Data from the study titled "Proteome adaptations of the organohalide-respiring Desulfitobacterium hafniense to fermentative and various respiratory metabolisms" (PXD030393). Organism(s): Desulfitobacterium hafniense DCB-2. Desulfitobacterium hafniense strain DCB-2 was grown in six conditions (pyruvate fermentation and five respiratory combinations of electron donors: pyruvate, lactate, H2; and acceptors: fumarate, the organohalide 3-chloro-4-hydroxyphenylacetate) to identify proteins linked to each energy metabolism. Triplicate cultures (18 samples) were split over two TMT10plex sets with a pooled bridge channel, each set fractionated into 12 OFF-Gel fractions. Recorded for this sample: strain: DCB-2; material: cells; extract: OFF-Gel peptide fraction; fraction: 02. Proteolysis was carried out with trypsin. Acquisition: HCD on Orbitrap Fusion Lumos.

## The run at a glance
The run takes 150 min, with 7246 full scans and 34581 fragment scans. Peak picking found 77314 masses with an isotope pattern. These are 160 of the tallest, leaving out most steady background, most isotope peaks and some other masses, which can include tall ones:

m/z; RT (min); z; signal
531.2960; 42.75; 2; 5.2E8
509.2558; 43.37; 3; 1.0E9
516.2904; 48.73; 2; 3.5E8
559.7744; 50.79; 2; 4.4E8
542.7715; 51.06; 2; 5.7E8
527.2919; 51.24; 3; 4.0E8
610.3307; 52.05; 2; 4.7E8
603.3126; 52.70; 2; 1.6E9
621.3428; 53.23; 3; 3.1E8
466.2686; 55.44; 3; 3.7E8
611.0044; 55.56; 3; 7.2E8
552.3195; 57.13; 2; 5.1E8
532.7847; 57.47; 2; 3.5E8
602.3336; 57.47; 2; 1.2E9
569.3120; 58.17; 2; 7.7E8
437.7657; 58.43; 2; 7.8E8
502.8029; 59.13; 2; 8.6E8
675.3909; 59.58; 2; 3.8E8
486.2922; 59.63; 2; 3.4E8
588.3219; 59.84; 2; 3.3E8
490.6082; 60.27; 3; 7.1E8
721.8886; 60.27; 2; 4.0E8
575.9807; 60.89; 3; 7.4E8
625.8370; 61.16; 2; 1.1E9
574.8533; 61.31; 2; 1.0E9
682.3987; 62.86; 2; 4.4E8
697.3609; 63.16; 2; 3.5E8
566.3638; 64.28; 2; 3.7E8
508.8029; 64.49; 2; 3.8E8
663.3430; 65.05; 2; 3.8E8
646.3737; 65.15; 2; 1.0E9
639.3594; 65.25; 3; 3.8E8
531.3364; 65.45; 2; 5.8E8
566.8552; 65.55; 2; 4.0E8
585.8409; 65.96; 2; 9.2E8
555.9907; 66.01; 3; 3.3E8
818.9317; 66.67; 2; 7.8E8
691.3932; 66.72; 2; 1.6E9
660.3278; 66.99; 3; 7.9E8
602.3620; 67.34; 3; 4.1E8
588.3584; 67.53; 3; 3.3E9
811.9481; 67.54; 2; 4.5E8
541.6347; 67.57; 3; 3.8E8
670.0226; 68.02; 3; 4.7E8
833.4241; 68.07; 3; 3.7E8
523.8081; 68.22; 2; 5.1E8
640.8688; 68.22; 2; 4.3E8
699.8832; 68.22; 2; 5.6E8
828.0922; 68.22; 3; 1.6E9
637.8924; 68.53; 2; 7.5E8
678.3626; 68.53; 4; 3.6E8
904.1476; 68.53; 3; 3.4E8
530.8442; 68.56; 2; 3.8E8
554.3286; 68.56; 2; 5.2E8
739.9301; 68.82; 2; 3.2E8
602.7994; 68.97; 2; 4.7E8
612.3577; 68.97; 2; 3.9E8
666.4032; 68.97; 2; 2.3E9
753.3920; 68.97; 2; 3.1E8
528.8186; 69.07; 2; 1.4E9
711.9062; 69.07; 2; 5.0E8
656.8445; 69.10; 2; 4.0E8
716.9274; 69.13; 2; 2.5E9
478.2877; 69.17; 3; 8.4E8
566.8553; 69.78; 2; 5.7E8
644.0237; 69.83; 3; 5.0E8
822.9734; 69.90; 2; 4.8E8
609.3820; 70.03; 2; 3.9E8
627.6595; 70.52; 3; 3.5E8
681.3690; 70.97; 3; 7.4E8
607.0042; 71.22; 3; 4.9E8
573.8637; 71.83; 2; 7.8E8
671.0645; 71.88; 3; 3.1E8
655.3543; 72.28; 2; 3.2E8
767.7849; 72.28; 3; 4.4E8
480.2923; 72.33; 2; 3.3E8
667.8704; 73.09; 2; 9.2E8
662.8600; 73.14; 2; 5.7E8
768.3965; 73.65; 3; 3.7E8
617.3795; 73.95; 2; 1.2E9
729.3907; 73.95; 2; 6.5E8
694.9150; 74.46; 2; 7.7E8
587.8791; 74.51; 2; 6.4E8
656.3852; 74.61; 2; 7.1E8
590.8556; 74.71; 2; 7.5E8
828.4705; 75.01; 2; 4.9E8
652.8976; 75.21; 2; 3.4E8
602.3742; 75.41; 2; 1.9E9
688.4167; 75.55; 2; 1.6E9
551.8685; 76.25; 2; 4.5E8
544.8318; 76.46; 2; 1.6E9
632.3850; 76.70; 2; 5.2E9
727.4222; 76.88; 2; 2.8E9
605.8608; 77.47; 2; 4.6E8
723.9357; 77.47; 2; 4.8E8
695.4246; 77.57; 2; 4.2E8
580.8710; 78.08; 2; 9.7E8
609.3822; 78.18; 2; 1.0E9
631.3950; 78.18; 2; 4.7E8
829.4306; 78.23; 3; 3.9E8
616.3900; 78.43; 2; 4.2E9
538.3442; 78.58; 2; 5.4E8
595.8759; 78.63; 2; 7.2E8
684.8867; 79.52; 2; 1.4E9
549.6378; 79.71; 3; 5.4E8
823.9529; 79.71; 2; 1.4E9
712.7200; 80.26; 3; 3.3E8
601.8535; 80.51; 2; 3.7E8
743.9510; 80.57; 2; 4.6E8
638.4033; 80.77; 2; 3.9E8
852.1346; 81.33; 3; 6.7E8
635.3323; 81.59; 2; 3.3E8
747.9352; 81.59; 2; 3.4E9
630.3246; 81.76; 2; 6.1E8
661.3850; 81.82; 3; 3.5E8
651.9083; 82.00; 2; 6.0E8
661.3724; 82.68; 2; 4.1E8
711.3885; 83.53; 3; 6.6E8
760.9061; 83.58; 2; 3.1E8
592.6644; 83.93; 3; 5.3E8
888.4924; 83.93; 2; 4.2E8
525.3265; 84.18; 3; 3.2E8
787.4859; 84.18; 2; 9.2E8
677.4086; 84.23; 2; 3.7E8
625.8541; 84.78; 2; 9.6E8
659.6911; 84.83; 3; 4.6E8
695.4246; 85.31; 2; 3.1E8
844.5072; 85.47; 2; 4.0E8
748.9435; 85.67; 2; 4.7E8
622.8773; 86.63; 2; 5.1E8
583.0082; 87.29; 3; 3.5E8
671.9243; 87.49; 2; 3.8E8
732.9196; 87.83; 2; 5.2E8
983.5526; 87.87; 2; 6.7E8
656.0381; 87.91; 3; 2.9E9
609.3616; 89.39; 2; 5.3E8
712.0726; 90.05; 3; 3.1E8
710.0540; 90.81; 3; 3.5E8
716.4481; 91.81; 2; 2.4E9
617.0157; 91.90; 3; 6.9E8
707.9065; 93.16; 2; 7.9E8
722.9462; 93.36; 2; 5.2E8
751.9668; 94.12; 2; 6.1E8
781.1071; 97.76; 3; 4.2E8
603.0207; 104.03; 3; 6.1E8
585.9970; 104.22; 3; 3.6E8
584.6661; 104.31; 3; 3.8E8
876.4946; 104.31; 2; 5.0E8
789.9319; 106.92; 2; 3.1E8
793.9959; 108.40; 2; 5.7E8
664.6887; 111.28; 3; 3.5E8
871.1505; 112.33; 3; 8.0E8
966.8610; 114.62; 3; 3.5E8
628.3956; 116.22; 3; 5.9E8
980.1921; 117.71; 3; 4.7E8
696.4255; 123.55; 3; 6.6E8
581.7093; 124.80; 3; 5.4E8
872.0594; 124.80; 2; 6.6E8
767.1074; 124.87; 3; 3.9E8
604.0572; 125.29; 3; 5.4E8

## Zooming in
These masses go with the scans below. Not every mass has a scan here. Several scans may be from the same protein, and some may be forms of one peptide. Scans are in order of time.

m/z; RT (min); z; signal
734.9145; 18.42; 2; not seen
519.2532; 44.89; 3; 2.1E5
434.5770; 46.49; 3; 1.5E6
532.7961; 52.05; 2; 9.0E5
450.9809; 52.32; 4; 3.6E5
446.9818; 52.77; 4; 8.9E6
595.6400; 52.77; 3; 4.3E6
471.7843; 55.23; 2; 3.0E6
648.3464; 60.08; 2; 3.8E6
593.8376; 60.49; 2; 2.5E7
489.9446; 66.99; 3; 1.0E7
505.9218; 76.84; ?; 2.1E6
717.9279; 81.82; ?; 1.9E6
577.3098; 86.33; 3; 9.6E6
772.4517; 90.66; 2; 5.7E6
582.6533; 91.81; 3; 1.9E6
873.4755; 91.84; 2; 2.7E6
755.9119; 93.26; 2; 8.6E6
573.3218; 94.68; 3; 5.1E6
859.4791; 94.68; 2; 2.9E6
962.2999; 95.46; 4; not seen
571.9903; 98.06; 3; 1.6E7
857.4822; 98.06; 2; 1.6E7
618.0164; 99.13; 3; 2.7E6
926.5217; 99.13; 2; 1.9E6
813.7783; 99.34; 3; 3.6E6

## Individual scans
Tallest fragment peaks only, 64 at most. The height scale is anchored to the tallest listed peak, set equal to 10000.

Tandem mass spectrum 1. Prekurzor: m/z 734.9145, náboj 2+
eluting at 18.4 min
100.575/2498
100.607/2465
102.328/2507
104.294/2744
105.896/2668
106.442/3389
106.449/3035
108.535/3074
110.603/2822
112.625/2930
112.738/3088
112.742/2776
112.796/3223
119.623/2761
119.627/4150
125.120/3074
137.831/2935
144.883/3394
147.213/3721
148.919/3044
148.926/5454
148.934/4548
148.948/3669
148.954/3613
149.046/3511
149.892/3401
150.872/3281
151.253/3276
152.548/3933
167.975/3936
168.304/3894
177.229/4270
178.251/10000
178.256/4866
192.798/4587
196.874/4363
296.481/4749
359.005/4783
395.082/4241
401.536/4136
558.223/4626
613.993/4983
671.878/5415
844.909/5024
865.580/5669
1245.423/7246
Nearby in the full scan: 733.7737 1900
Likeliest peptide: no confident match

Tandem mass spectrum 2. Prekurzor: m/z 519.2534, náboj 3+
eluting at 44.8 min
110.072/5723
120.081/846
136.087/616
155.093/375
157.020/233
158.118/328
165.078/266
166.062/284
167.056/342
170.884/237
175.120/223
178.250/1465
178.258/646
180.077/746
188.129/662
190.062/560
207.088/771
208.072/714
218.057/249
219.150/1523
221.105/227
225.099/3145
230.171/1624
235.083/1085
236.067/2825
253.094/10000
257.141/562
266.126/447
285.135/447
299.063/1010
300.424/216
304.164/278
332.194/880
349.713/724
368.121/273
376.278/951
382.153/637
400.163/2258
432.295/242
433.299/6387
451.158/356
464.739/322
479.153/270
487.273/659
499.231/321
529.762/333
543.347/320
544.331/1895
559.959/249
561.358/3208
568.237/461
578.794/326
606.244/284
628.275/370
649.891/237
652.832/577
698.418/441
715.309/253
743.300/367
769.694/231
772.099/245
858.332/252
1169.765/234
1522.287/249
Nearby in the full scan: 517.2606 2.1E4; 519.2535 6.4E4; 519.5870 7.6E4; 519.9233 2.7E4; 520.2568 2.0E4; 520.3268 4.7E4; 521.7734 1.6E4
Likeliest peptide: DHFVEDDHQGK(tmt) (99%)
Protein: 4Fe-4S ferredoxin iron-sulfur binding domain protein (Dhaf_4270, B8FUK5)
Explained peaks: 110.072 = imm H, 120.081 = imm F, 225.099 = a2, 230.171 = whole tag, 235.083 = b2-H2O, 253.094 = b2, 257.141 = int HF-CO, 266.126 = int HQ, 285.135 = int HF, 349.713 = y4^2+, 368.121 = int DDH, 376.278 = y1, 382.153 = b3-H2O, 400.163 = b3, 433.299 = y2, 464.739 = y6^2+, 499.231 = b4, 543.347 = y3-H2O, 544.331 = y3-NH3, 561.358 = y3, 578.794 = y8^2+, 628.275 = b5, 698.418 = y4, 715.309 = a6, 743.300 = b6, 858.332 = b7

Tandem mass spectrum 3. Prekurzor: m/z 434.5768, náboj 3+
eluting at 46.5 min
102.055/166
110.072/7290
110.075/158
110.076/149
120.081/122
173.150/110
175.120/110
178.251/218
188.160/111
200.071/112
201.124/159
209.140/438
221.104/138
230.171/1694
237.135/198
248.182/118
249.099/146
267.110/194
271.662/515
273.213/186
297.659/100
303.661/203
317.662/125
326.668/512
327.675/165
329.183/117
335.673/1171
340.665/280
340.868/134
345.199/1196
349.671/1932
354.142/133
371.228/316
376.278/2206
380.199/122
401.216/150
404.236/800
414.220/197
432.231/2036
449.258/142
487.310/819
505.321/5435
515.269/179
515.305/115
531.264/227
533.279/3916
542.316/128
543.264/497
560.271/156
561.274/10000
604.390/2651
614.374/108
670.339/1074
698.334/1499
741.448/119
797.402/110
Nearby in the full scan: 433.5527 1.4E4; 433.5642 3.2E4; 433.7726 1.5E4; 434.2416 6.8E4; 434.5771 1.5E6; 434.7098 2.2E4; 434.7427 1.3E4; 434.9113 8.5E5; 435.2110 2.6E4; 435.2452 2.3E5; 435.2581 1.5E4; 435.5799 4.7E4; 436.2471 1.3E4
Likeliest peptide: (tmt)-DSEHVEK(tmt) (99%)
Protein: DNA-directed DNA polymerase (Dhaf_0050, B8FY14)
Explained peaks: 102.055 = imm E, 110.072 = imm H, 209.140 = int HV-CO, 230.171 = whole tag, 237.135 = int HV, 249.099 = int EH-H2O, 267.110 = int EH, 340.665 = b4-H2O^2+, 345.199 = b1, 349.671 = b4^2+, 354.142 = int SEH, 371.228 = y4^2+, 376.278 = y1, 404.236 = a2, 414.220 = b2-H2O, 432.231 = b2, 487.310 = y2-H2O, 505.321 = y2, 533.279 = a3, 543.264 = b3-H2O, 561.274 = b3, 604.390 = y3, 670.339 = a4, 698.334 = b4, 741.448 = y4, 797.402 = b5

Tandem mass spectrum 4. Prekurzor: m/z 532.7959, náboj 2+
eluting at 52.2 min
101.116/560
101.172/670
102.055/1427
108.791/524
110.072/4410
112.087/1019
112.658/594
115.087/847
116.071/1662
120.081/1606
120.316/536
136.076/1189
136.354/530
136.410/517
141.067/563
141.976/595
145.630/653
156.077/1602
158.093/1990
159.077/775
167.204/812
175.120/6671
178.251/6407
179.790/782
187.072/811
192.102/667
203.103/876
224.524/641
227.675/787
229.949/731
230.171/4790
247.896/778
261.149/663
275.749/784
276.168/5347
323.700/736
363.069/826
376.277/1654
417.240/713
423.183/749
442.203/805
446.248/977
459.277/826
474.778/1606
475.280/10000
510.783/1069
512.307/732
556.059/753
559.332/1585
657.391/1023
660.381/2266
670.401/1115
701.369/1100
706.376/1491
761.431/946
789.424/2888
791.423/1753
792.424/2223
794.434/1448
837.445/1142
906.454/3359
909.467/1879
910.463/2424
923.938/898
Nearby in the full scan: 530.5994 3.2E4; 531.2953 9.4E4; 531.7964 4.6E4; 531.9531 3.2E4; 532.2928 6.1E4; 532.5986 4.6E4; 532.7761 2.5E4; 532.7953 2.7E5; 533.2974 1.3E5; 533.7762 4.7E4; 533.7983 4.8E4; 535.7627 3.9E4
Likeliest peptide: (tmt)-ESLTETR (98%)
Protein: Trigger factor domain protein (Dhaf_0699, B8FVX7)
Explained peaks: 102.055 = imm E, 112.087 = imm R-NH3, 158.093 = y1-NH3, 175.120 = y1, 230.171 = whole tag, 276.168 = y2, 446.248 = b2, 559.332 = b3, 660.381 = b4, 706.376 = y6, 761.431 = a5, 789.424 = b5

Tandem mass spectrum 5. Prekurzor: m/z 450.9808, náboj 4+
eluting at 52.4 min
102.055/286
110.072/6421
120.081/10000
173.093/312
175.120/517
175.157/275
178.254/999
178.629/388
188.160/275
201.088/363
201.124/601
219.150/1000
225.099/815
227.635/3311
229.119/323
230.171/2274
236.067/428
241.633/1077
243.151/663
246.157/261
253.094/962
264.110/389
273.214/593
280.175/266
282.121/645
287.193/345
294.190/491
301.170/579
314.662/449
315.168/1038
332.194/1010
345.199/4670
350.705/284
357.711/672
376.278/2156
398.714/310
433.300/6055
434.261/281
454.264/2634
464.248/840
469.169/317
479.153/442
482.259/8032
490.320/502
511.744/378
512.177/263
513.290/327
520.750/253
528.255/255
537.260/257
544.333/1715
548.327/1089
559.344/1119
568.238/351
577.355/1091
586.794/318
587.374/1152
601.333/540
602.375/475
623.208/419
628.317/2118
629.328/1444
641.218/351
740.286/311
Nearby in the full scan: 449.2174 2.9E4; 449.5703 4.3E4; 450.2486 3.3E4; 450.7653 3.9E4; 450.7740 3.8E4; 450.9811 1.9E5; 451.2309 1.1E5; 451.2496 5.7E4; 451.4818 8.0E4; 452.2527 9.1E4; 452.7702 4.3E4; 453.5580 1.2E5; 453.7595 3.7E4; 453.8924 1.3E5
Likeliest peptide: (tmt)-DHFVEDDH(ox)QGK(tmt) (60%); another sequence or form (40%)
Protein: 4Fe-4S ferredoxin iron-sulfur binding domain protein (Dhaf_4270, B8FUK5), if the peptide is right
Explained peaks: 102.055 = imm E, 110.072 = imm H, 120.081 = imm F, 201.124 = int VE-CO, 229.119 = int VE, 230.171 = whole tag, 241.633 = b2^2+, 282.121 = int H(ox)Q, 315.168 = b3^2+, 345.199 = b1, 357.711 = y4^2+, 376.278 = y1, 433.300 = y2, 454.264 = a2, 464.248 = b2-H2O, 482.259 = b2, 512.177 = int DDH(ox)Q, 528.255 = y7-H2O^2+, 537.260 = y7^2+, 544.333 = y3-NH3, 586.794 = y8^2+, 601.333 = a3, 629.328 = b3

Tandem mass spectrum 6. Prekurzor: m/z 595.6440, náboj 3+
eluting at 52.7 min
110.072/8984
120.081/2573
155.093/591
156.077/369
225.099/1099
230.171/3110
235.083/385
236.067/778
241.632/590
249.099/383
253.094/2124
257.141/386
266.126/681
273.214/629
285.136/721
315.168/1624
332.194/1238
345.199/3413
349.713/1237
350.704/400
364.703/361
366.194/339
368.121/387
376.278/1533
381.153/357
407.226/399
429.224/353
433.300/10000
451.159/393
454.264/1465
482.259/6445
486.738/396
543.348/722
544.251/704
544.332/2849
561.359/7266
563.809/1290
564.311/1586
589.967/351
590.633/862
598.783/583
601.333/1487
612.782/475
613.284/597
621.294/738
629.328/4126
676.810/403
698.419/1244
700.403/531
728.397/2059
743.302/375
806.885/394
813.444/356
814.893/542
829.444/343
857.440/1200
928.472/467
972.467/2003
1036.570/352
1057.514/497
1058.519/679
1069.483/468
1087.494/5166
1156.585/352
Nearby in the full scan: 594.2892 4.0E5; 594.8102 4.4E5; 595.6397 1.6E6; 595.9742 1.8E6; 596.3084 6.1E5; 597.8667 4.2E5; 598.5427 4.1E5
Relative to scan 2, the neutral mass is about 229.17 Da heavier. Shared peaks include scan 2's y1, y2, y3, y4 and y4^2+. Moved by the same mass: that scan's b2 to 482.259, b3 to 629.328, b4 to 728.397, b5 to 857.440, b6 to 972.467.
Likeliest peptide: (tmt)-DHFVEDDHQGK(tmt) (90%)
Protein: 4Fe-4S ferredoxin iron-sulfur binding domain protein (Dhaf_4270, B8FUK5)
Explained peaks: 110.072 = imm H, 120.081 = imm F, 225.099 = int DH-CO, 230.171 = whole tag, 241.632 = b2^2+, 253.094 = int DH, 257.141 = int HF-CO, 266.126 = int HQ, 285.136 = int HF, 315.168 = b3^2+, 345.199 = b1, 349.713 = y4^2+, 364.703 = b4^2+, 368.121 = int DDH, 376.278 = y1, 381.153 = int DHQ, 407.226 = y5^2+, 429.224 = b5^2+, 433.300 = y2, 454.264 = a2, 482.259 = b2, 486.738 = b6^2+, 543.348 = y3-H2O, 544.251 = b7^2+, 544.332 = y3-NH3, 561.359 = y3, 589.967 = parent-NH3^3+, 601.333 = a3, 612.782 = b8^2+, 613.284 = b8^2+ isotope, 629.328 = b3, 676.810 = b9^2+, 698.419 = y4, 700.403 = a4, 728.397 = b4, 813.444 = y5, 829.444 = a5, 857.440 = b5, 928.472 = y6, 972.467 = b6, 1057.514 = y7, 1069.483 = b7-H2O, 1087.494 = b7, 1156.585 = y8

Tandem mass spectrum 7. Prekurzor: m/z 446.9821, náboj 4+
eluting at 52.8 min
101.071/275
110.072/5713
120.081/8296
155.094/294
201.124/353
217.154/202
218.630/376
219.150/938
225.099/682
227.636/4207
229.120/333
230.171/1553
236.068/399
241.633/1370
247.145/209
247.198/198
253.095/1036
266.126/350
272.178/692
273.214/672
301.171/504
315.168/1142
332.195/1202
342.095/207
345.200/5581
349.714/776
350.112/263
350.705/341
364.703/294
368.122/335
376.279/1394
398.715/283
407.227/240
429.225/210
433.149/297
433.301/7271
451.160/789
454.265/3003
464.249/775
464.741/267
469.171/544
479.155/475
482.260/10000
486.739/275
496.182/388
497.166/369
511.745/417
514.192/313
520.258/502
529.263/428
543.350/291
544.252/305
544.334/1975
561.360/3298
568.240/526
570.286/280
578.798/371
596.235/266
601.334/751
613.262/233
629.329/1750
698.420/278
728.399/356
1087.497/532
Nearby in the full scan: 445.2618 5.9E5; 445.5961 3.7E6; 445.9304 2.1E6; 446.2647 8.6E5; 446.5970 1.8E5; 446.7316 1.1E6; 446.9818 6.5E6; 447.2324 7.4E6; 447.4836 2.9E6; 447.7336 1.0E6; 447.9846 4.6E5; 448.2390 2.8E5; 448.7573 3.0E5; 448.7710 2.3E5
Same neutral mass as scan 6, in a different charge state and at about the same time. Recurring here: scan 6's b7, b7^2+, y1, y2, y3, y4, y4^2+ and y5^2+.
Likeliest peptide: (tmt)-DHFVEDDHQGK(tmt) (99%)
Protein: 4Fe-4S ferredoxin iron-sulfur binding domain protein (Dhaf_4270, B8FUK5)
Explained peaks: 101.071 = imm Q, 110.072 = imm H, 120.081 = imm F, 201.124 = int VE-CO, 217.154 = y2^2+, 219.150 = int FV-CO, 225.099 = int DH-CO, 229.120 = int VE, 230.171 = whole tag, 241.633 = b2^2+, 247.145 = int FV, 253.095 = int DH, 266.126 = int HQ, 315.168 = b3^2+, 345.200 = b1, 349.714 = y4^2+, 364.703 = b4^2+, 368.122 = int DDH, 376.279 = y1, 398.715 = y5-NH3^2+, 407.227 = y5^2+, 429.225 = b5^2+, 433.301 = y2, 454.265 = a2, 464.249 = b2-H2O, 464.741 = y6^2+, 482.260 = b2, 486.739 = b6^2+, 496.182 = int DDHQ, 497.166 = int EDDH, 520.258 = y7-H2O^2+, 529.263 = y7^2+, 543.350 = y3-H2O, 544.252 = b7^2+, 544.334 = y3-NH3, 561.360 = y3, 570.286 = y8-NH3^2+, 578.798 = y8^2+, 601.334 = a3, 629.329 = b3, 698.420 = y4, 728.399 = b4, 1087.497 = b7

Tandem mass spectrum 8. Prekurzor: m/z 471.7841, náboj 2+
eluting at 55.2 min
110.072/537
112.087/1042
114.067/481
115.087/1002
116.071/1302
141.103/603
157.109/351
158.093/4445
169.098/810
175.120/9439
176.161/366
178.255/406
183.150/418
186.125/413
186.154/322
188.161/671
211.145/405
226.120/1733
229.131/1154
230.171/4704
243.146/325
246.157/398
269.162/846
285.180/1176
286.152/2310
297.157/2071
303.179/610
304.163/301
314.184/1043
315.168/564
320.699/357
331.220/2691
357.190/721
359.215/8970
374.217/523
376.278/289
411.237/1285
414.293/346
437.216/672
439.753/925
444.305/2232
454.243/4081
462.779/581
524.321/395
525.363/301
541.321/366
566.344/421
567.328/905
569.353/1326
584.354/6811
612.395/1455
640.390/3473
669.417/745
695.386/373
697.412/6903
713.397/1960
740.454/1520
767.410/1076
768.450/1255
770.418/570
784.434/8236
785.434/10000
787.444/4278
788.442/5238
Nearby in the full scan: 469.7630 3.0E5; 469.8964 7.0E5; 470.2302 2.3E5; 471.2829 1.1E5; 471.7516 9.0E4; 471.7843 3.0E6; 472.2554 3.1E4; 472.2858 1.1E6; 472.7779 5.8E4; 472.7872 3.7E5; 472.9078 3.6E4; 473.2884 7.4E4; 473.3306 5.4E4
Likeliest peptide: (tmt)-ELPAGAR (60%); another sequence or form (40%)
Protein: Methionine--tRNA ligase (metG, B8FY31), if the peptide is right
Explained peaks: 112.087 = imm R-NH3, 141.103 = int PA-CO, 157.109 = y1-H2O, 158.093 = y1-NH3, 169.098 = int PA, 175.120 = y1, 183.150 = int LP-CO, 211.145 = int LP, 226.120 = int PAG, 229.131 = y2-NH3, 230.171 = whole tag, 246.157 = y2, 286.152 = y3-NH3, 297.157 = int PAGA, 303.179 = y3, 331.220 = a1, 357.190 = y4-NH3, 359.215 = b1, 374.217 = y4, 444.305 = a2, 454.243 = y5-NH3, 462.779 = parent-H2O^2+, 567.328 = y6-NH3, 569.353 = b3, 584.354 = y6, 612.395 = a4, 640.390 = b4, 669.417 = a5, 697.412 = b5, 740.454 = a6, 768.450 = b6

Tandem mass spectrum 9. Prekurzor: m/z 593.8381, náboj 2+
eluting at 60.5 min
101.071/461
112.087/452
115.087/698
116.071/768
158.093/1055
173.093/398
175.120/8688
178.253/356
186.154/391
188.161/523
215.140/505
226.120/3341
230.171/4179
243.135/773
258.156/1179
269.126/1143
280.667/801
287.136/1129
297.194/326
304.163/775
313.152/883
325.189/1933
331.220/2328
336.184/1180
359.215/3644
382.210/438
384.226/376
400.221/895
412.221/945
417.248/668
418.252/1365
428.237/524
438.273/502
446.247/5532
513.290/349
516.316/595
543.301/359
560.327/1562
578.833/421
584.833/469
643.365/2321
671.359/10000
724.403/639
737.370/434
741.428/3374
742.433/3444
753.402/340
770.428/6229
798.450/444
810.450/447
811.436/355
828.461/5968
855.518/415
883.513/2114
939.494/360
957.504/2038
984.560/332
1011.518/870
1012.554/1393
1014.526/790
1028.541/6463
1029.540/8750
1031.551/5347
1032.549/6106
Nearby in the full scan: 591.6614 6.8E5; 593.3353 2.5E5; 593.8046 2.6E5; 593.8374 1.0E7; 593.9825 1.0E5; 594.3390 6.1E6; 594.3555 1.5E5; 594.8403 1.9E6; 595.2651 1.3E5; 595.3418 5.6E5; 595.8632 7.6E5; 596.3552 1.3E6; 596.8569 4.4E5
Likeliest peptide: (tmt)-ESPQVLER (99%)
Protein: DNA-directed DNA polymerase (Dhaf_0050, B8FY14)
Explained peaks: 101.071 = imm Q, 112.087 = imm R-NH3, 158.093 = y1-NH3, 175.120 = y1, 215.140 = int LE-CO, 226.120 = int PQ, 230.171 = whole tag, 243.135 = int LE, 287.136 = y2-NH3, 304.163 = y2, 313.152 = int SPQ, 325.189 = int PQV, 331.220 = a1, 359.215 = b1, 400.221 = y3-NH3, 412.221 = int SPQV, 417.248 = y3, 418.252 = a2, 428.237 = b2-H2O, 438.273 = int PQVL, 446.247 = b2, 516.316 = y4, 543.301 = b3, 584.833 = parent-H2O^2+, 643.365 = a4, 671.359 = b4, 724.403 = y6-NH3, 741.428 = y6, 742.433 = a5, 753.402 = b5-NH3, 770.428 = b5, 810.450 = y7-H2O, 811.436 = y7-NH3, 828.461 = y7, 855.518 = a6, 883.513 = b6, 984.560 = a7, 1012.554 = b7

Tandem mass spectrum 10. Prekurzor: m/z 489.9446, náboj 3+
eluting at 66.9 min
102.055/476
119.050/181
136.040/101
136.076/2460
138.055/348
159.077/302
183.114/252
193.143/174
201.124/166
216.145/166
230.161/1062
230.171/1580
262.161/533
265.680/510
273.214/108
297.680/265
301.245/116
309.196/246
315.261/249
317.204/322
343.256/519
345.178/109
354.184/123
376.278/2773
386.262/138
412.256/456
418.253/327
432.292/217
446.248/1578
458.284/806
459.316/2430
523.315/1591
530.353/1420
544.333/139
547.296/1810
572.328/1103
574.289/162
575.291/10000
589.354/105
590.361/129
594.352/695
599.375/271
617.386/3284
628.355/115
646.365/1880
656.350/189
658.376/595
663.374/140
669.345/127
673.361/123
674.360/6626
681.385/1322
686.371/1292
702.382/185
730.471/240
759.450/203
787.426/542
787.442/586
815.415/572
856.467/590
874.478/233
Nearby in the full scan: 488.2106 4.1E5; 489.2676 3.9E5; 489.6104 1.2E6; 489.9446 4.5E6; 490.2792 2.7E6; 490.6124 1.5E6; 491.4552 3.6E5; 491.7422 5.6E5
Likeliest peptide: (tmt)-SEEVISAM(ox)K(tmt) (99%)
Protein: Hydro-lyase, Fe-S type, tartrate/fumarate subfamily, beta subunit (Dhaf_4396, B8FVJ9)
Explained peaks: 102.055 = imm E, 159.077 = int SA, 183.114 = int IS-H2O, 201.124 = int IS, 230.161 = y2-CH4SO^2+, 230.171 = whole tag, 262.161 = y2^2+, 265.680 = y3-CH4SO^2+, 297.680 = y3^2+, 317.204 = b1, 376.278 = y1, 418.253 = a2, 446.248 = b2, 459.316 = y2-CH4SO, 523.315 = y2, 530.353 = y3-CH4SO, 547.296 = a3, 575.291 = b3, 594.352 = y3, 617.386 = y4-CH4SO, 646.365 = a4, 656.350 = b4-H2O, 663.374 = y4-H2O, 674.360 = b4, 681.385 = y4, 730.471 = y5-CH4SO, 759.450 = a5, 787.442 = b5, 856.467 = b6-H2O, 874.478 = b6

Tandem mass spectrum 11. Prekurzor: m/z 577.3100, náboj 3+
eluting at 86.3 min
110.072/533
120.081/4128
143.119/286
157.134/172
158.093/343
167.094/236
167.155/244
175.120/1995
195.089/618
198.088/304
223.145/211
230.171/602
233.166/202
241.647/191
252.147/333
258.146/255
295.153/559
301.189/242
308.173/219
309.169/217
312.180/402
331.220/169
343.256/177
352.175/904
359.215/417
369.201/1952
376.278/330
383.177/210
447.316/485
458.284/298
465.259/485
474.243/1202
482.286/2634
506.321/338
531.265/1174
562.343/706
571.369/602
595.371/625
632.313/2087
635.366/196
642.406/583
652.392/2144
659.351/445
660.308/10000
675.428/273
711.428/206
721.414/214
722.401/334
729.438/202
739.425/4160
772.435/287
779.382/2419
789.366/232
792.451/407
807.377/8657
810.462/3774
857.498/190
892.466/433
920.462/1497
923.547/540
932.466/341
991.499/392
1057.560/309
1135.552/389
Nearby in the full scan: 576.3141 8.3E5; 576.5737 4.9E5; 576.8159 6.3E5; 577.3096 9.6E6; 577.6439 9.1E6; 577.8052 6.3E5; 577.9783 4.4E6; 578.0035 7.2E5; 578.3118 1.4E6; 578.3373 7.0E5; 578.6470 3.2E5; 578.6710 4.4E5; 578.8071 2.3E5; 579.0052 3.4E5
Likeliest peptide: (tmt)-EDGEFLASGIIGHR (99%)
Protein: Ribosomal protein L11 methyltransferase (prmA, B8FUN2)
Explained peaks: 110.072 = imm H, 120.081 = imm F, 158.093 = y1-NH3, 167.094 = int GH-CO, 175.120 = y1, 195.089 = int GH, 230.171 = whole tag, 241.647 = y4^2+, 258.146 = int SGI, 295.153 = y2-NH3, 308.173 = int IGH, 312.180 = y2, 331.220 = a1, 352.175 = y3-NH3, 359.215 = b1, 369.201 = y3, 465.259 = y4-NH3, 474.243 = b2, 482.286 = y4, 531.265 = b3, 595.371 = y5, 632.313 = a4, 635.366 = y6-NH3, 652.392 = y6, 660.308 = b4, 721.414 = y7-H2O, 722.401 = y7-NH3, 739.425 = y7, 779.382 = a5, 789.366 = b5-H2O, 792.451 = y8-H2O, 807.377 = b5, 810.462 = y8, 892.466 = a6, 920.462 = b6, 923.547 = y9, 991.499 = b7, 1135.552 = b9

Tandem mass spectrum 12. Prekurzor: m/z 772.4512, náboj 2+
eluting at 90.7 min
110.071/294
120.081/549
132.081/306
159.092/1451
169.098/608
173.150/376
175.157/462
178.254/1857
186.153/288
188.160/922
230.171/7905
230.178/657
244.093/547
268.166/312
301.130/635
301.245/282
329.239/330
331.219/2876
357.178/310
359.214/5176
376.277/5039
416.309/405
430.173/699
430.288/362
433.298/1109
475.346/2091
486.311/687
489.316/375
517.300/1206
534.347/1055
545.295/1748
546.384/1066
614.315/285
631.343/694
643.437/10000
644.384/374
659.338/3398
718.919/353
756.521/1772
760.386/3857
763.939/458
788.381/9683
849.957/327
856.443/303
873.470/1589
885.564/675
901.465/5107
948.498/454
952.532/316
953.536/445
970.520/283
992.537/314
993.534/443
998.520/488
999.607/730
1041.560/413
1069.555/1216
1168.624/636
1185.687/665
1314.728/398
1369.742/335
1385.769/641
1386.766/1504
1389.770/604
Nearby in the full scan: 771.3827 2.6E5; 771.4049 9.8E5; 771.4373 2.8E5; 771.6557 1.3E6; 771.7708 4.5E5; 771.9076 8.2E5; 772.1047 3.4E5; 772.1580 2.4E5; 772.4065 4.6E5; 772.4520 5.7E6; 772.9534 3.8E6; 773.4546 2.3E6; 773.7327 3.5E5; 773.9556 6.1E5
Likeliest peptide: (tmt)-EWNELPAVK(tmt) (99%)
Protein: 4Fe-4S ferredoxin iron-sulfur binding domain protein (Dhaf_4270, B8FUK5)
Explained peaks: 159.092 = imm W, 169.098 = int PA, 230.171 = whole tag, 244.093 = int NE, 268.166 = int PAV, 301.130 = int WN, 331.219 = a1, 357.178 = int NEL, 359.214 = b1, 376.277 = y1, 430.173 = int WNE, 475.346 = y2, 517.300 = a2, 545.295 = b2, 546.384 = y3, 631.343 = a3, 643.437 = y4, 659.338 = b3, 756.521 = y5, 760.386 = a4, 763.939 = parent-NH3^2+, 788.381 = b4, 873.470 = a5, 885.564 = y6, 901.465 = b5, 970.520 = a6, 998.520 = b6, 999.607 = y7, 1041.560 = a7, 1069.555 = b7, 1168.624 = b8, 1185.687 = y8

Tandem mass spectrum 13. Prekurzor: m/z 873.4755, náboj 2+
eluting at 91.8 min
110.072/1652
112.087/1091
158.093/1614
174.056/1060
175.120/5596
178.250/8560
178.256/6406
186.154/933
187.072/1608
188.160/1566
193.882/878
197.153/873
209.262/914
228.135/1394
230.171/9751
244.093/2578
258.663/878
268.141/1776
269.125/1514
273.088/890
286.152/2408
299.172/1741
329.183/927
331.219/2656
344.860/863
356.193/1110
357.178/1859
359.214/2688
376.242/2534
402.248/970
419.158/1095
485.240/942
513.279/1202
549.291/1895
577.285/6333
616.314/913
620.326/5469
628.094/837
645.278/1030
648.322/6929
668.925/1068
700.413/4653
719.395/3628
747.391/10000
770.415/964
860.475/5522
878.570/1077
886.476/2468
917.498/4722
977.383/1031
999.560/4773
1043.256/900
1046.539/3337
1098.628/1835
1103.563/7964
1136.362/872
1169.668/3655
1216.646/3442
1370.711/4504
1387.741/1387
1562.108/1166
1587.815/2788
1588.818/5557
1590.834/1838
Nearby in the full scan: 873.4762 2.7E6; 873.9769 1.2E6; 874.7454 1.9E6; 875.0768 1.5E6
Likeliest peptide: (tmt)-EW(diox)AVLGEGIQVQR (90%)
Protein: Methionine--tRNA ligase (metG, B8FY31)
Explained peaks: 112.087 = imm R-NH3, 158.093 = y1-NH3, 175.120 = y1, 187.072 = int GE, 228.135 = int QV, 230.171 = whole tag, 244.093 = int GEG, 286.152 = y2-NH3, 299.172 = int GIQ, 331.219 = a1, 356.193 = int QVQ, 357.178 = int LGEG, 359.214 = b1, 402.248 = y3, 513.279 = y4-NH3, 549.291 = a2, 577.285 = b2, 620.326 = a3, 648.322 = b3, 700.413 = y6, 719.395 = a4, 747.391 = b4, 860.475 = b5, 886.476 = y8, 917.498 = b6, 999.560 = y9, 1046.539 = b7, 1098.628 = y10, 1103.563 = b8, 1169.668 = y11, 1216.646 = b9, 1370.711 = y12-NH3, 1387.741 = y12

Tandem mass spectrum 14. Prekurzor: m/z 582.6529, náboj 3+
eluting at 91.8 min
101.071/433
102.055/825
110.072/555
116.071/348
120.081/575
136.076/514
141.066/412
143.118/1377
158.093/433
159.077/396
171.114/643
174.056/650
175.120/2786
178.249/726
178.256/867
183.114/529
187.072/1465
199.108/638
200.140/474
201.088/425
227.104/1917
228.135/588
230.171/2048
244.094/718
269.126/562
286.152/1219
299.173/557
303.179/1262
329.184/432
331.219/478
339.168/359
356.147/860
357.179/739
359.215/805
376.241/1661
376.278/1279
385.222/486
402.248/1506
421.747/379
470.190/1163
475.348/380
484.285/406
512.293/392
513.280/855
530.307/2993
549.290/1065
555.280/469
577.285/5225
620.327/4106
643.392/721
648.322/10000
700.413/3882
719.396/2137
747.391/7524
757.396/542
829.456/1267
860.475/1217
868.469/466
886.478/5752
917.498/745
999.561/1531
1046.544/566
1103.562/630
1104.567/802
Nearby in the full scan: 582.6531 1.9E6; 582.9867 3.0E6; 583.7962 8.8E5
The same neutral mass as scan 13, at another charge and at about the same time. Shared peaks include that scan's b6, b7, b8, y1, y3, y6, y8 and y9.
Likeliest peptide: (tmt)-EW(diox)AVLGEGIQVQR (90%)
Protein: Methionine--tRNA ligase (metG, B8FY31)
Explained peaks: 101.071 = imm Q, 102.055 = imm E, 143.118 = int AV-CO, 158.093 = y1-NH3, 159.077 = int GE-CO, 171.114 = int AV, 175.120 = y1, 187.072 = int GE, 200.140 = int QV-CO, 228.135 = int QV, 230.171 = whole tag, 244.094 = int GEG, 286.152 = y2-NH3, 299.173 = int GIQ, 303.179 = y2, 331.219 = a1, 357.179 = int LGEG, 359.215 = b1, 385.222 = y3-NH3, 402.248 = y3, 512.293 = y4-H2O, 513.280 = y4-NH3, 530.307 = y4, 549.290 = a2, 577.285 = b2, 620.327 = a3, 643.392 = y5, 648.322 = b3, 700.413 = y6, 719.396 = a4, 747.391 = b4, 829.456 = y7, 860.475 = b5, 868.469 = y8-H2O, 886.478 = y8, 917.498 = b6, 999.561 = y9, 1046.544 = b7, 1103.562 = b8, 1104.567 = b8 isotope

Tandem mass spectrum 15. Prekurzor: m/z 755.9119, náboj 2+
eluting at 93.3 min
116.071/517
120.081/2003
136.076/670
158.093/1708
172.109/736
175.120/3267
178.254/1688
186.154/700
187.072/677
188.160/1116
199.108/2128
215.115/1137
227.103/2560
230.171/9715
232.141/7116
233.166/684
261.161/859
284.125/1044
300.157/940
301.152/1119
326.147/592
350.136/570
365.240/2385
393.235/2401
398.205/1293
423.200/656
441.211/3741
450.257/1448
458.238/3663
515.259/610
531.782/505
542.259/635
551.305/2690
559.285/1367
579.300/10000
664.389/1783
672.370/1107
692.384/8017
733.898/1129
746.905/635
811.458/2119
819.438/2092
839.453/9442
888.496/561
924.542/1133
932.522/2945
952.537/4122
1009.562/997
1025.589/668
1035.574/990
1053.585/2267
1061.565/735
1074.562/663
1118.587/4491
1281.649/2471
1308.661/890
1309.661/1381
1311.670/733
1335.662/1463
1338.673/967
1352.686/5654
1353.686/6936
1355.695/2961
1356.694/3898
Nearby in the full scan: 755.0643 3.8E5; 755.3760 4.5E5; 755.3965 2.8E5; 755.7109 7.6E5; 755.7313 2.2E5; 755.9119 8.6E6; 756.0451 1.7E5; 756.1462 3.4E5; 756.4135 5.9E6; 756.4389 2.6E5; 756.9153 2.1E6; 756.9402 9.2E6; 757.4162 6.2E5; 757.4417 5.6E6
Likeliest peptide: (tmt)-YGEIFLTPEGR (99%)
Protein: Manganese transport regulator (Dhaf_1581, B8FPA6)
Explained peaks: 120.081 = imm F, 136.076 = imm Y, 158.093 = y1-NH3, 175.120 = y1, 187.072 = int GE, 199.108 = int TP, 215.115 = y2-NH3, 227.103 = int PE, 230.171 = whole tag, 232.141 = y2, 233.166 = int IF-CO, 261.161 = int IF, 284.125 = int PEG, 300.157 = int GEI, 365.240 = a1, 393.235 = b1, 441.211 = y4-NH3, 450.257 = b2, 458.238 = y4, 542.259 = y5-NH3, 551.305 = a3, 559.285 = y5, 579.300 = b3, 664.389 = a4, 672.370 = y6, 692.384 = b4, 746.905 = parent-H2O^2+, 811.458 = a5, 819.438 = y7, 839.453 = b5, 924.542 = a6, 932.522 = y8, 952.537 = b6, 1025.589 = a7, 1035.574 = b7-H2O, 1053.585 = b7, 1061.565 = y9, 1118.587 = y10

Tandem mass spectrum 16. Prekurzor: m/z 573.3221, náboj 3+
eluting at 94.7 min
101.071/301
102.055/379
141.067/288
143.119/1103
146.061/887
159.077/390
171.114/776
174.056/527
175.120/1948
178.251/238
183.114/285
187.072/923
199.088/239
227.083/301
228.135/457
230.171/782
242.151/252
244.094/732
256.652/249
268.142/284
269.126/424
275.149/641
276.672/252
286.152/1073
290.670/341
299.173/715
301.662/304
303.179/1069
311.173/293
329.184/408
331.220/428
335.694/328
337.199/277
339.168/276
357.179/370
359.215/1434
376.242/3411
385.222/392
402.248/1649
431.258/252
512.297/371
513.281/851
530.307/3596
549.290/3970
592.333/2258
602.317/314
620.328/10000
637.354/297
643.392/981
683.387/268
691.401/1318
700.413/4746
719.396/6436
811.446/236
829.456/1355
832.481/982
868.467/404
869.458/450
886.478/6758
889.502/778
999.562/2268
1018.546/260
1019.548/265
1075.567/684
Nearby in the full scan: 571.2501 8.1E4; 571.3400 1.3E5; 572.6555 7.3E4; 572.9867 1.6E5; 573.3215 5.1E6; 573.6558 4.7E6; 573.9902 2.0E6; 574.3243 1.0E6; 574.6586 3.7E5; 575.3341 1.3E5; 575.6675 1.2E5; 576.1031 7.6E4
Compared with scan 13, this peptide measures about 27.99 Da lighter. The peaks in common include that scan's b1, y1, y3, y6, y8 and y9. Shifted by that mass: scan 13's b2 to 549.290, b3 to 620.328, b4 to 719.396, b5 to 832.481, b6 to 889.502.
Likeliest peptide: (tmt)-EW(kyn)AVLGEGIQVQR (90%)
Protein: Methionine--tRNA ligase (metG, B8FY31)
Explained peaks: 101.071 = imm Q, 102.055 = imm E, 143.119 = int AV-CO, 159.077 = int GE-CO, 171.114 = int AV, 175.120 = y1, 187.072 = int GE, 228.135 = int QV, 230.171 = whole tag, 242.151 = int IQ, 244.094 = int GEG, 286.152 = y2-NH3, 299.173 = int GIQ, 303.179 = y2, 331.220 = a1, 357.179 = int LGEG, 359.215 = b1, 385.222 = y3-NH3, 402.248 = y3, 512.297 = y4-H2O, 513.281 = y4-NH3, 530.307 = y4, 549.290 = b2, 592.333 = a3, 602.317 = b3-H2O, 620.328 = b3, 643.392 = y5, 683.387 = y6-NH3, 691.401 = a4, 700.413 = y6, 719.396 = b4, 811.446 = y7-H2O, 829.456 = y7, 832.481 = b5, 868.467 = y8-H2O, 869.458 = y8-NH3, 886.478 = y8, 889.502 = b6, 999.562 = y9, 1018.546 = b7, 1019.548 = b7 isotope, 1075.567 = b8

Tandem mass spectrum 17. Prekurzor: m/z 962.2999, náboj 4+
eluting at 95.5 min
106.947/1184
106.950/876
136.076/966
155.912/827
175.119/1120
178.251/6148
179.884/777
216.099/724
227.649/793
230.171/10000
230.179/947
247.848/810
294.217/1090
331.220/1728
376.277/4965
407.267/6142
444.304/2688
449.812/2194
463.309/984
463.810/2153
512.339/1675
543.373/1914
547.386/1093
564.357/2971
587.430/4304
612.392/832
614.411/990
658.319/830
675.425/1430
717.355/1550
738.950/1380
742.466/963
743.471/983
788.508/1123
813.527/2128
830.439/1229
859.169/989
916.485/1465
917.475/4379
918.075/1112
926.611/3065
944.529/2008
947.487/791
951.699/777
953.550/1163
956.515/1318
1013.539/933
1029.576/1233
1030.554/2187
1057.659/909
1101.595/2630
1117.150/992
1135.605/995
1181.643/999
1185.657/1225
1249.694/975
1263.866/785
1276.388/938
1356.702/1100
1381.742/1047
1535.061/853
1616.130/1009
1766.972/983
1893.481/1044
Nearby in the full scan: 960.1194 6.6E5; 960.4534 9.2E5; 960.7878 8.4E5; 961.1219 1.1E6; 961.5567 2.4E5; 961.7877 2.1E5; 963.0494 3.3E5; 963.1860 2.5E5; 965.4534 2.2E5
Likeliest peptide: (tmt)-K(tmt)PELPPLQDK(tmt)PAISQGGETAALSIEQVQ(deam)GR (45%); (tmt)-K(tmt)PELPPLQDK(tmt)PAISQGGETAALSIEQ(deam)VQGR (35%); another sequence or form (20%)
Protein: DNA-directed DNA polymerase (Dhaf_0050, B8FY14)
Explained peaks (first sequence): 175.119 = y1, 230.171 = whole tag, 294.217 = b1^2+, 407.267 = b3^2+, 463.810 = b4^2+, 512.339 = b5^2+, 587.430 = b1, 717.355 = y6, 738.950 = b9^2+, 813.527 = b3, 830.439 = y7, 917.475 = y8, 926.611 = b4, 1013.539 = y9-NH3, 1030.554 = y9, 1101.595 = y10, 1185.657 = y21^2+

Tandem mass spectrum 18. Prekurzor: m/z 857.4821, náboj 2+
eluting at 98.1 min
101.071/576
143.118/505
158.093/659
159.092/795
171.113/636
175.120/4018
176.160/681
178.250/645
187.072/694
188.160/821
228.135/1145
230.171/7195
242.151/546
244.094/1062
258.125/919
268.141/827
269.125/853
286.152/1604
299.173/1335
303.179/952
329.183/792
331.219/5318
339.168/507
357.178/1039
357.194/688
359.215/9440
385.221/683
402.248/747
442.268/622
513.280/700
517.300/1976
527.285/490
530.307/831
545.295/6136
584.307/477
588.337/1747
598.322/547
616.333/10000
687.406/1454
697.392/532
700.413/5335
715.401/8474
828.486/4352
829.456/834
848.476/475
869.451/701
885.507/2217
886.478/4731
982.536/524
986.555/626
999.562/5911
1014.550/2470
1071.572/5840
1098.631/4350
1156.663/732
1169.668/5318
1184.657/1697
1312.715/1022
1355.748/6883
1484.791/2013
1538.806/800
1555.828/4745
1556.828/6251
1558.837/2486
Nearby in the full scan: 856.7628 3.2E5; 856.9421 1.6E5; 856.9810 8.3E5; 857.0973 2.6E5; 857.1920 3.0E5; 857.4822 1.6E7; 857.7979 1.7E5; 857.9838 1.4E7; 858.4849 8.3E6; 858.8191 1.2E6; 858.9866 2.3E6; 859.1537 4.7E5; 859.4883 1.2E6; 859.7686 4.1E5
Compared with scan 16, the neutral mass is about 3.99 Da lighter. Recurring here: scan 16's y1, y2, y3, y4, y6, y7, y8 and y9. Moved by the same mass: scan 16's b2 to 545.295, b3 to 616.333, b4 to 715.401, b5 to 828.486, b6 to 885.507.
Likeliest peptide: (tmt)-EWAVLGEGIQVQR (99%)
Protein: Methionine--tRNA ligase (metG, B8FY31)
Explained peaks: 101.071 = imm Q, 143.118 = int AV-CO, 158.093 = y1-NH3, 159.092 = imm W, 171.113 = int AV, 175.120 = y1, 187.072 = int GE, 228.135 = int QV, 230.171 = whole tag, 242.151 = int IQ, 244.094 = int GEG, 258.125 = int WA, 286.152 = y2-NH3, 299.173 = int GIQ, 303.179 = y2, 331.219 = a1, 357.178 = int LGEG, 357.194 = int WAV, 359.215 = b1, 385.221 = y3-NH3, 402.248 = y3, 513.280 = y4-NH3, 517.300 = a2, 527.285 = b2-H2O, 530.307 = y4, 545.295 = b2, 588.337 = a3, 598.322 = b3-H2O, 616.333 = b3, 687.406 = a4, 697.392 = b4-H2O, 700.413 = y6, 715.401 = b4, 828.486 = b5, 829.456 = y7, 848.476 = parent-H2O^2+, 869.451 = y8-NH3, 885.507 = b6, 886.478 = y8, 982.536 = y9-NH3, 986.555 = a7, 999.562 = y9, 1014.550 = b7, 1071.572 = b8, 1098.631 = y10, 1156.663 = a9, 1169.668 = y11, 1184.657 = b9, 1312.715 = b10, 1355.748 = y12

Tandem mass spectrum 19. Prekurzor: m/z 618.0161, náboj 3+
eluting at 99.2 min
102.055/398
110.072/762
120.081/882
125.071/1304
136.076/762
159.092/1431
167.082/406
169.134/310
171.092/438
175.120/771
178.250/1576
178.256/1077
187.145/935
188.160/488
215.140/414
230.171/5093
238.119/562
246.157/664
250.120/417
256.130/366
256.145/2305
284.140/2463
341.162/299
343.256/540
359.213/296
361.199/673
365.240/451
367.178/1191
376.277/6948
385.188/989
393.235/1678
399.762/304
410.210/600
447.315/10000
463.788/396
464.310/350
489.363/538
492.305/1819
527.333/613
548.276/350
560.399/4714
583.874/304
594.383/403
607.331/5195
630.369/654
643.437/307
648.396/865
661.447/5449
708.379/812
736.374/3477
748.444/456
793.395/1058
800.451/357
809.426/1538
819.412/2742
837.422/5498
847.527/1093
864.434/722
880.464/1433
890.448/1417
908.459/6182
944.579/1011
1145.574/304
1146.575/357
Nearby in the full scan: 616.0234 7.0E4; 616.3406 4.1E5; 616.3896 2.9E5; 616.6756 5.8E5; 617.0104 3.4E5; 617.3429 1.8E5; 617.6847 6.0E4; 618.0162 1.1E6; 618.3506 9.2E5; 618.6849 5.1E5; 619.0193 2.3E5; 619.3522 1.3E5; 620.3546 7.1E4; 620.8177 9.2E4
Likeliest peptide: (tmt)-YVDETAPWTLAK(tmt) (99%)
Protein: Methionine--tRNA ligase (metG, B8FY31)
Explained peaks: 102.055 = imm E, 136.076 = imm Y, 159.092 = imm W, 187.145 = int TL-CO, 215.140 = int TL, 230.171 = whole tag, 256.145 = int PW-CO, 284.140 = int PW, 365.240 = a1, 367.178 = int PWT-H2O, 376.277 = y1, 385.188 = int PWT, 393.235 = b1, 447.315 = y2, 463.788 = y6-H2O^2+, 464.310 = a2, 492.305 = b2, 560.399 = y3, 607.331 = b3, 643.437 = y4-H2O, 661.447 = y4, 708.379 = a4, 736.374 = b4, 809.426 = a5, 819.412 = b5-H2O, 837.422 = b5, 847.527 = y5, 880.464 = a6, 890.448 = b6-H2O, 908.459 = b6, 944.579 = y6

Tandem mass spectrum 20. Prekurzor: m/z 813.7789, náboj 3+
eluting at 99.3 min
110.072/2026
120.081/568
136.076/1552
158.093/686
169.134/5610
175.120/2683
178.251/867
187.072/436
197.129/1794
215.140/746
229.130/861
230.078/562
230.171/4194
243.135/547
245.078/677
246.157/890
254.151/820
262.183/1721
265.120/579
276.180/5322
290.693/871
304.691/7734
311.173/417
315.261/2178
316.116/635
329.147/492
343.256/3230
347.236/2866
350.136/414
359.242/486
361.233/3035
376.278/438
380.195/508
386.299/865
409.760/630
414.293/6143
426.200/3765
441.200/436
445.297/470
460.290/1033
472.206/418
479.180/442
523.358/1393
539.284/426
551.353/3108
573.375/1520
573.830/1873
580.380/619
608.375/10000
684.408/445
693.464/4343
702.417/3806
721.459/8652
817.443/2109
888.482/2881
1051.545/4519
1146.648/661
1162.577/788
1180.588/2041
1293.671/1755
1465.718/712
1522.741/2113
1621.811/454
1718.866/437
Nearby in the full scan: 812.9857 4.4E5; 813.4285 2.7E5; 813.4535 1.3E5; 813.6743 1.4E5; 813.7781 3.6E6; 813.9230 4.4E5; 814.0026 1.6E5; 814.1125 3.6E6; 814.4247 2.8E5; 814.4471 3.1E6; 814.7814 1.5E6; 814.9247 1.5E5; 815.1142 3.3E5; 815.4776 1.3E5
Likeliest peptide: (tmt)-IAHGLPVGGDLEYADEITIAR (99%)
Protein: Recombination protein RecR (recR, B8FY16)
Explained peaks: 110.072 = imm H, 136.076 = imm Y, 158.093 = y1-NH3, 169.134 = int PV-CO, 175.120 = y1, 187.072 = int AD, 197.129 = int PV, 215.140 = int IT, 229.130 = y2-NH3, 230.078 = int GGD, 230.171 = whole tag, 243.135 = int LE, 245.078 = int DE, 246.157 = y2, 254.151 = int PVG, 276.180 = b3^2+, 304.691 = b4^2+, 311.173 = int PVGG, 315.261 = a1, 316.116 = int ADE, 329.147 = int VGGD, 343.256 = b1, 350.136 = int YAD, 359.242 = y3, 361.233 = b5^2+, 386.299 = a2, 409.760 = b6^2+, 414.293 = b2, 426.200 = int PVGGD, 460.290 = y4, 479.180 = int EYAD, 523.358 = a3, 539.284 = int PVGGDL, 551.353 = b3, 573.375 = y5, 573.830 = b10^2+, 580.380 = a4, 608.375 = b4, 684.408 = y6-H2O, 693.464 = a5, 702.417 = y6, 721.459 = b5, 817.443 = y7, 888.482 = y8, 1051.545 = y9, 1146.648 = b10, 1162.577 = y10-H2O, 1180.588 = y10, 1293.671 = y11, 1465.718 = y13, 1522.741 = y14, 1621.811 = y15, 1718.866 = y16

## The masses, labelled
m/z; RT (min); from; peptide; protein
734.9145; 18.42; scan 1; not assigned; -
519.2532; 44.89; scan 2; DHFVEDDHQGK(tmt); 4Fe-4S ferredoxin iron-sulfur binding domain protein (B8FUK5)
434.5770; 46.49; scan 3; (tmt)-DSEHVEK(tmt); DNA-directed DNA polymerase (B8FY14)
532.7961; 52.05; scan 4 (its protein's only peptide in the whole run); (tmt)-ESLTETR; Trigger factor domain protein (B8FVX7) (rests on one peptide)
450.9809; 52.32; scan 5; (tmt)-DHFVEDDH(ox)QGK(tmt) (uncertain); 4Fe-4S ferredoxin iron-sulfur binding domain protein (B8FUK5), if the peptide is right
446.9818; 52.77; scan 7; (tmt)-DHFVEDDHQGK(tmt); 4Fe-4S ferredoxin iron-sulfur binding domain protein (B8FUK5)
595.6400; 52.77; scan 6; (tmt)-DHFVEDDHQGK(tmt); 4Fe-4S ferredoxin iron-sulfur binding domain protein (B8FUK5)
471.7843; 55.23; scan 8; (tmt)-ELPAGAR (uncertain); metG, if the peptide is right
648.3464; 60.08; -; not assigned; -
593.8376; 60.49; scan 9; (tmt)-ESPQVLER; DNA-directed DNA polymerase (B8FY14)
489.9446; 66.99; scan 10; (tmt)-SEEVISAM(ox)K(tmt); Hydro-lyase, Fe-S type, tartrate/fumarate subfamily, beta subunit (B8FVJ9)
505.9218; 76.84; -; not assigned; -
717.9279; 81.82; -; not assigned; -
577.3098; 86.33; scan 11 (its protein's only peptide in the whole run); (tmt)-EDGEFLASGIIGHR; prmA (rests on one peptide)
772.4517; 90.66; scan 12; (tmt)-EWNELPAVK(tmt); 4Fe-4S ferredoxin iron-sulfur binding domain protein (B8FUK5)
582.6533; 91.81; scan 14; (tmt)-EW(diox)AVLGEGIQVQR; metG
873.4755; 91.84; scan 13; (tmt)-EW(diox)AVLGEGIQVQR; metG
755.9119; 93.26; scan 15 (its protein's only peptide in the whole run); (tmt)-YGEIFLTPEGR; Manganese transport regulator (B8FPA6) (rests on one peptide)
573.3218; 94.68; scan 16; (tmt)-EW(kyn)AVLGEGIQVQR; metG
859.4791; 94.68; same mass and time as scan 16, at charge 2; (tmt)-EW(kyn)AVLGEGIQVQR; metG
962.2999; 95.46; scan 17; (tmt)-K(tmt)PELPPLQDK(tmt)PAISQGGETAALSIEQVQ(deam)GR (site uncertain); DNA-directed DNA polymerase (B8FY14)
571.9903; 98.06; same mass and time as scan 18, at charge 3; (tmt)-EWAVLGEGIQVQR; metG
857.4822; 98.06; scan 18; (tmt)-EWAVLGEGIQVQR; metG
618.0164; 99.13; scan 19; (tmt)-YVDETAPWTLAK(tmt); metG
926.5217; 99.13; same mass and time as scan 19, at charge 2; (tmt)-YVDETAPWTLAK(tmt); metG
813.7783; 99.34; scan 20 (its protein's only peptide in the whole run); (tmt)-IAHGLPVGGDLEYADEITIAR; recR (rests on one peptide)

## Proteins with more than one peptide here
- Scans 2, 6, 7 and 12: 2 peptides of 4Fe-4S ferredoxin iron-sulfur binding domain protein (Dhaf_4270, B8FUK5). These scans cover residues 25-33 and 257-267 of its 271 residues. Scan 5 may belong here too.
- Scans 3, 9 and 17: 3 peptides of DNA-directed DNA polymerase (Dhaf_0050, B8FY14). These scans cover residues 365-372, 412-441 and 525-531 of its 554 residues.
- Scans 13, 14, 16, 18 and 19: 2 peptides of Methionine--tRNA ligase (metG, B8FY31). These scans cover residues 420-431 and 486-498 of its 647 residues. Scan 8 may belong here too.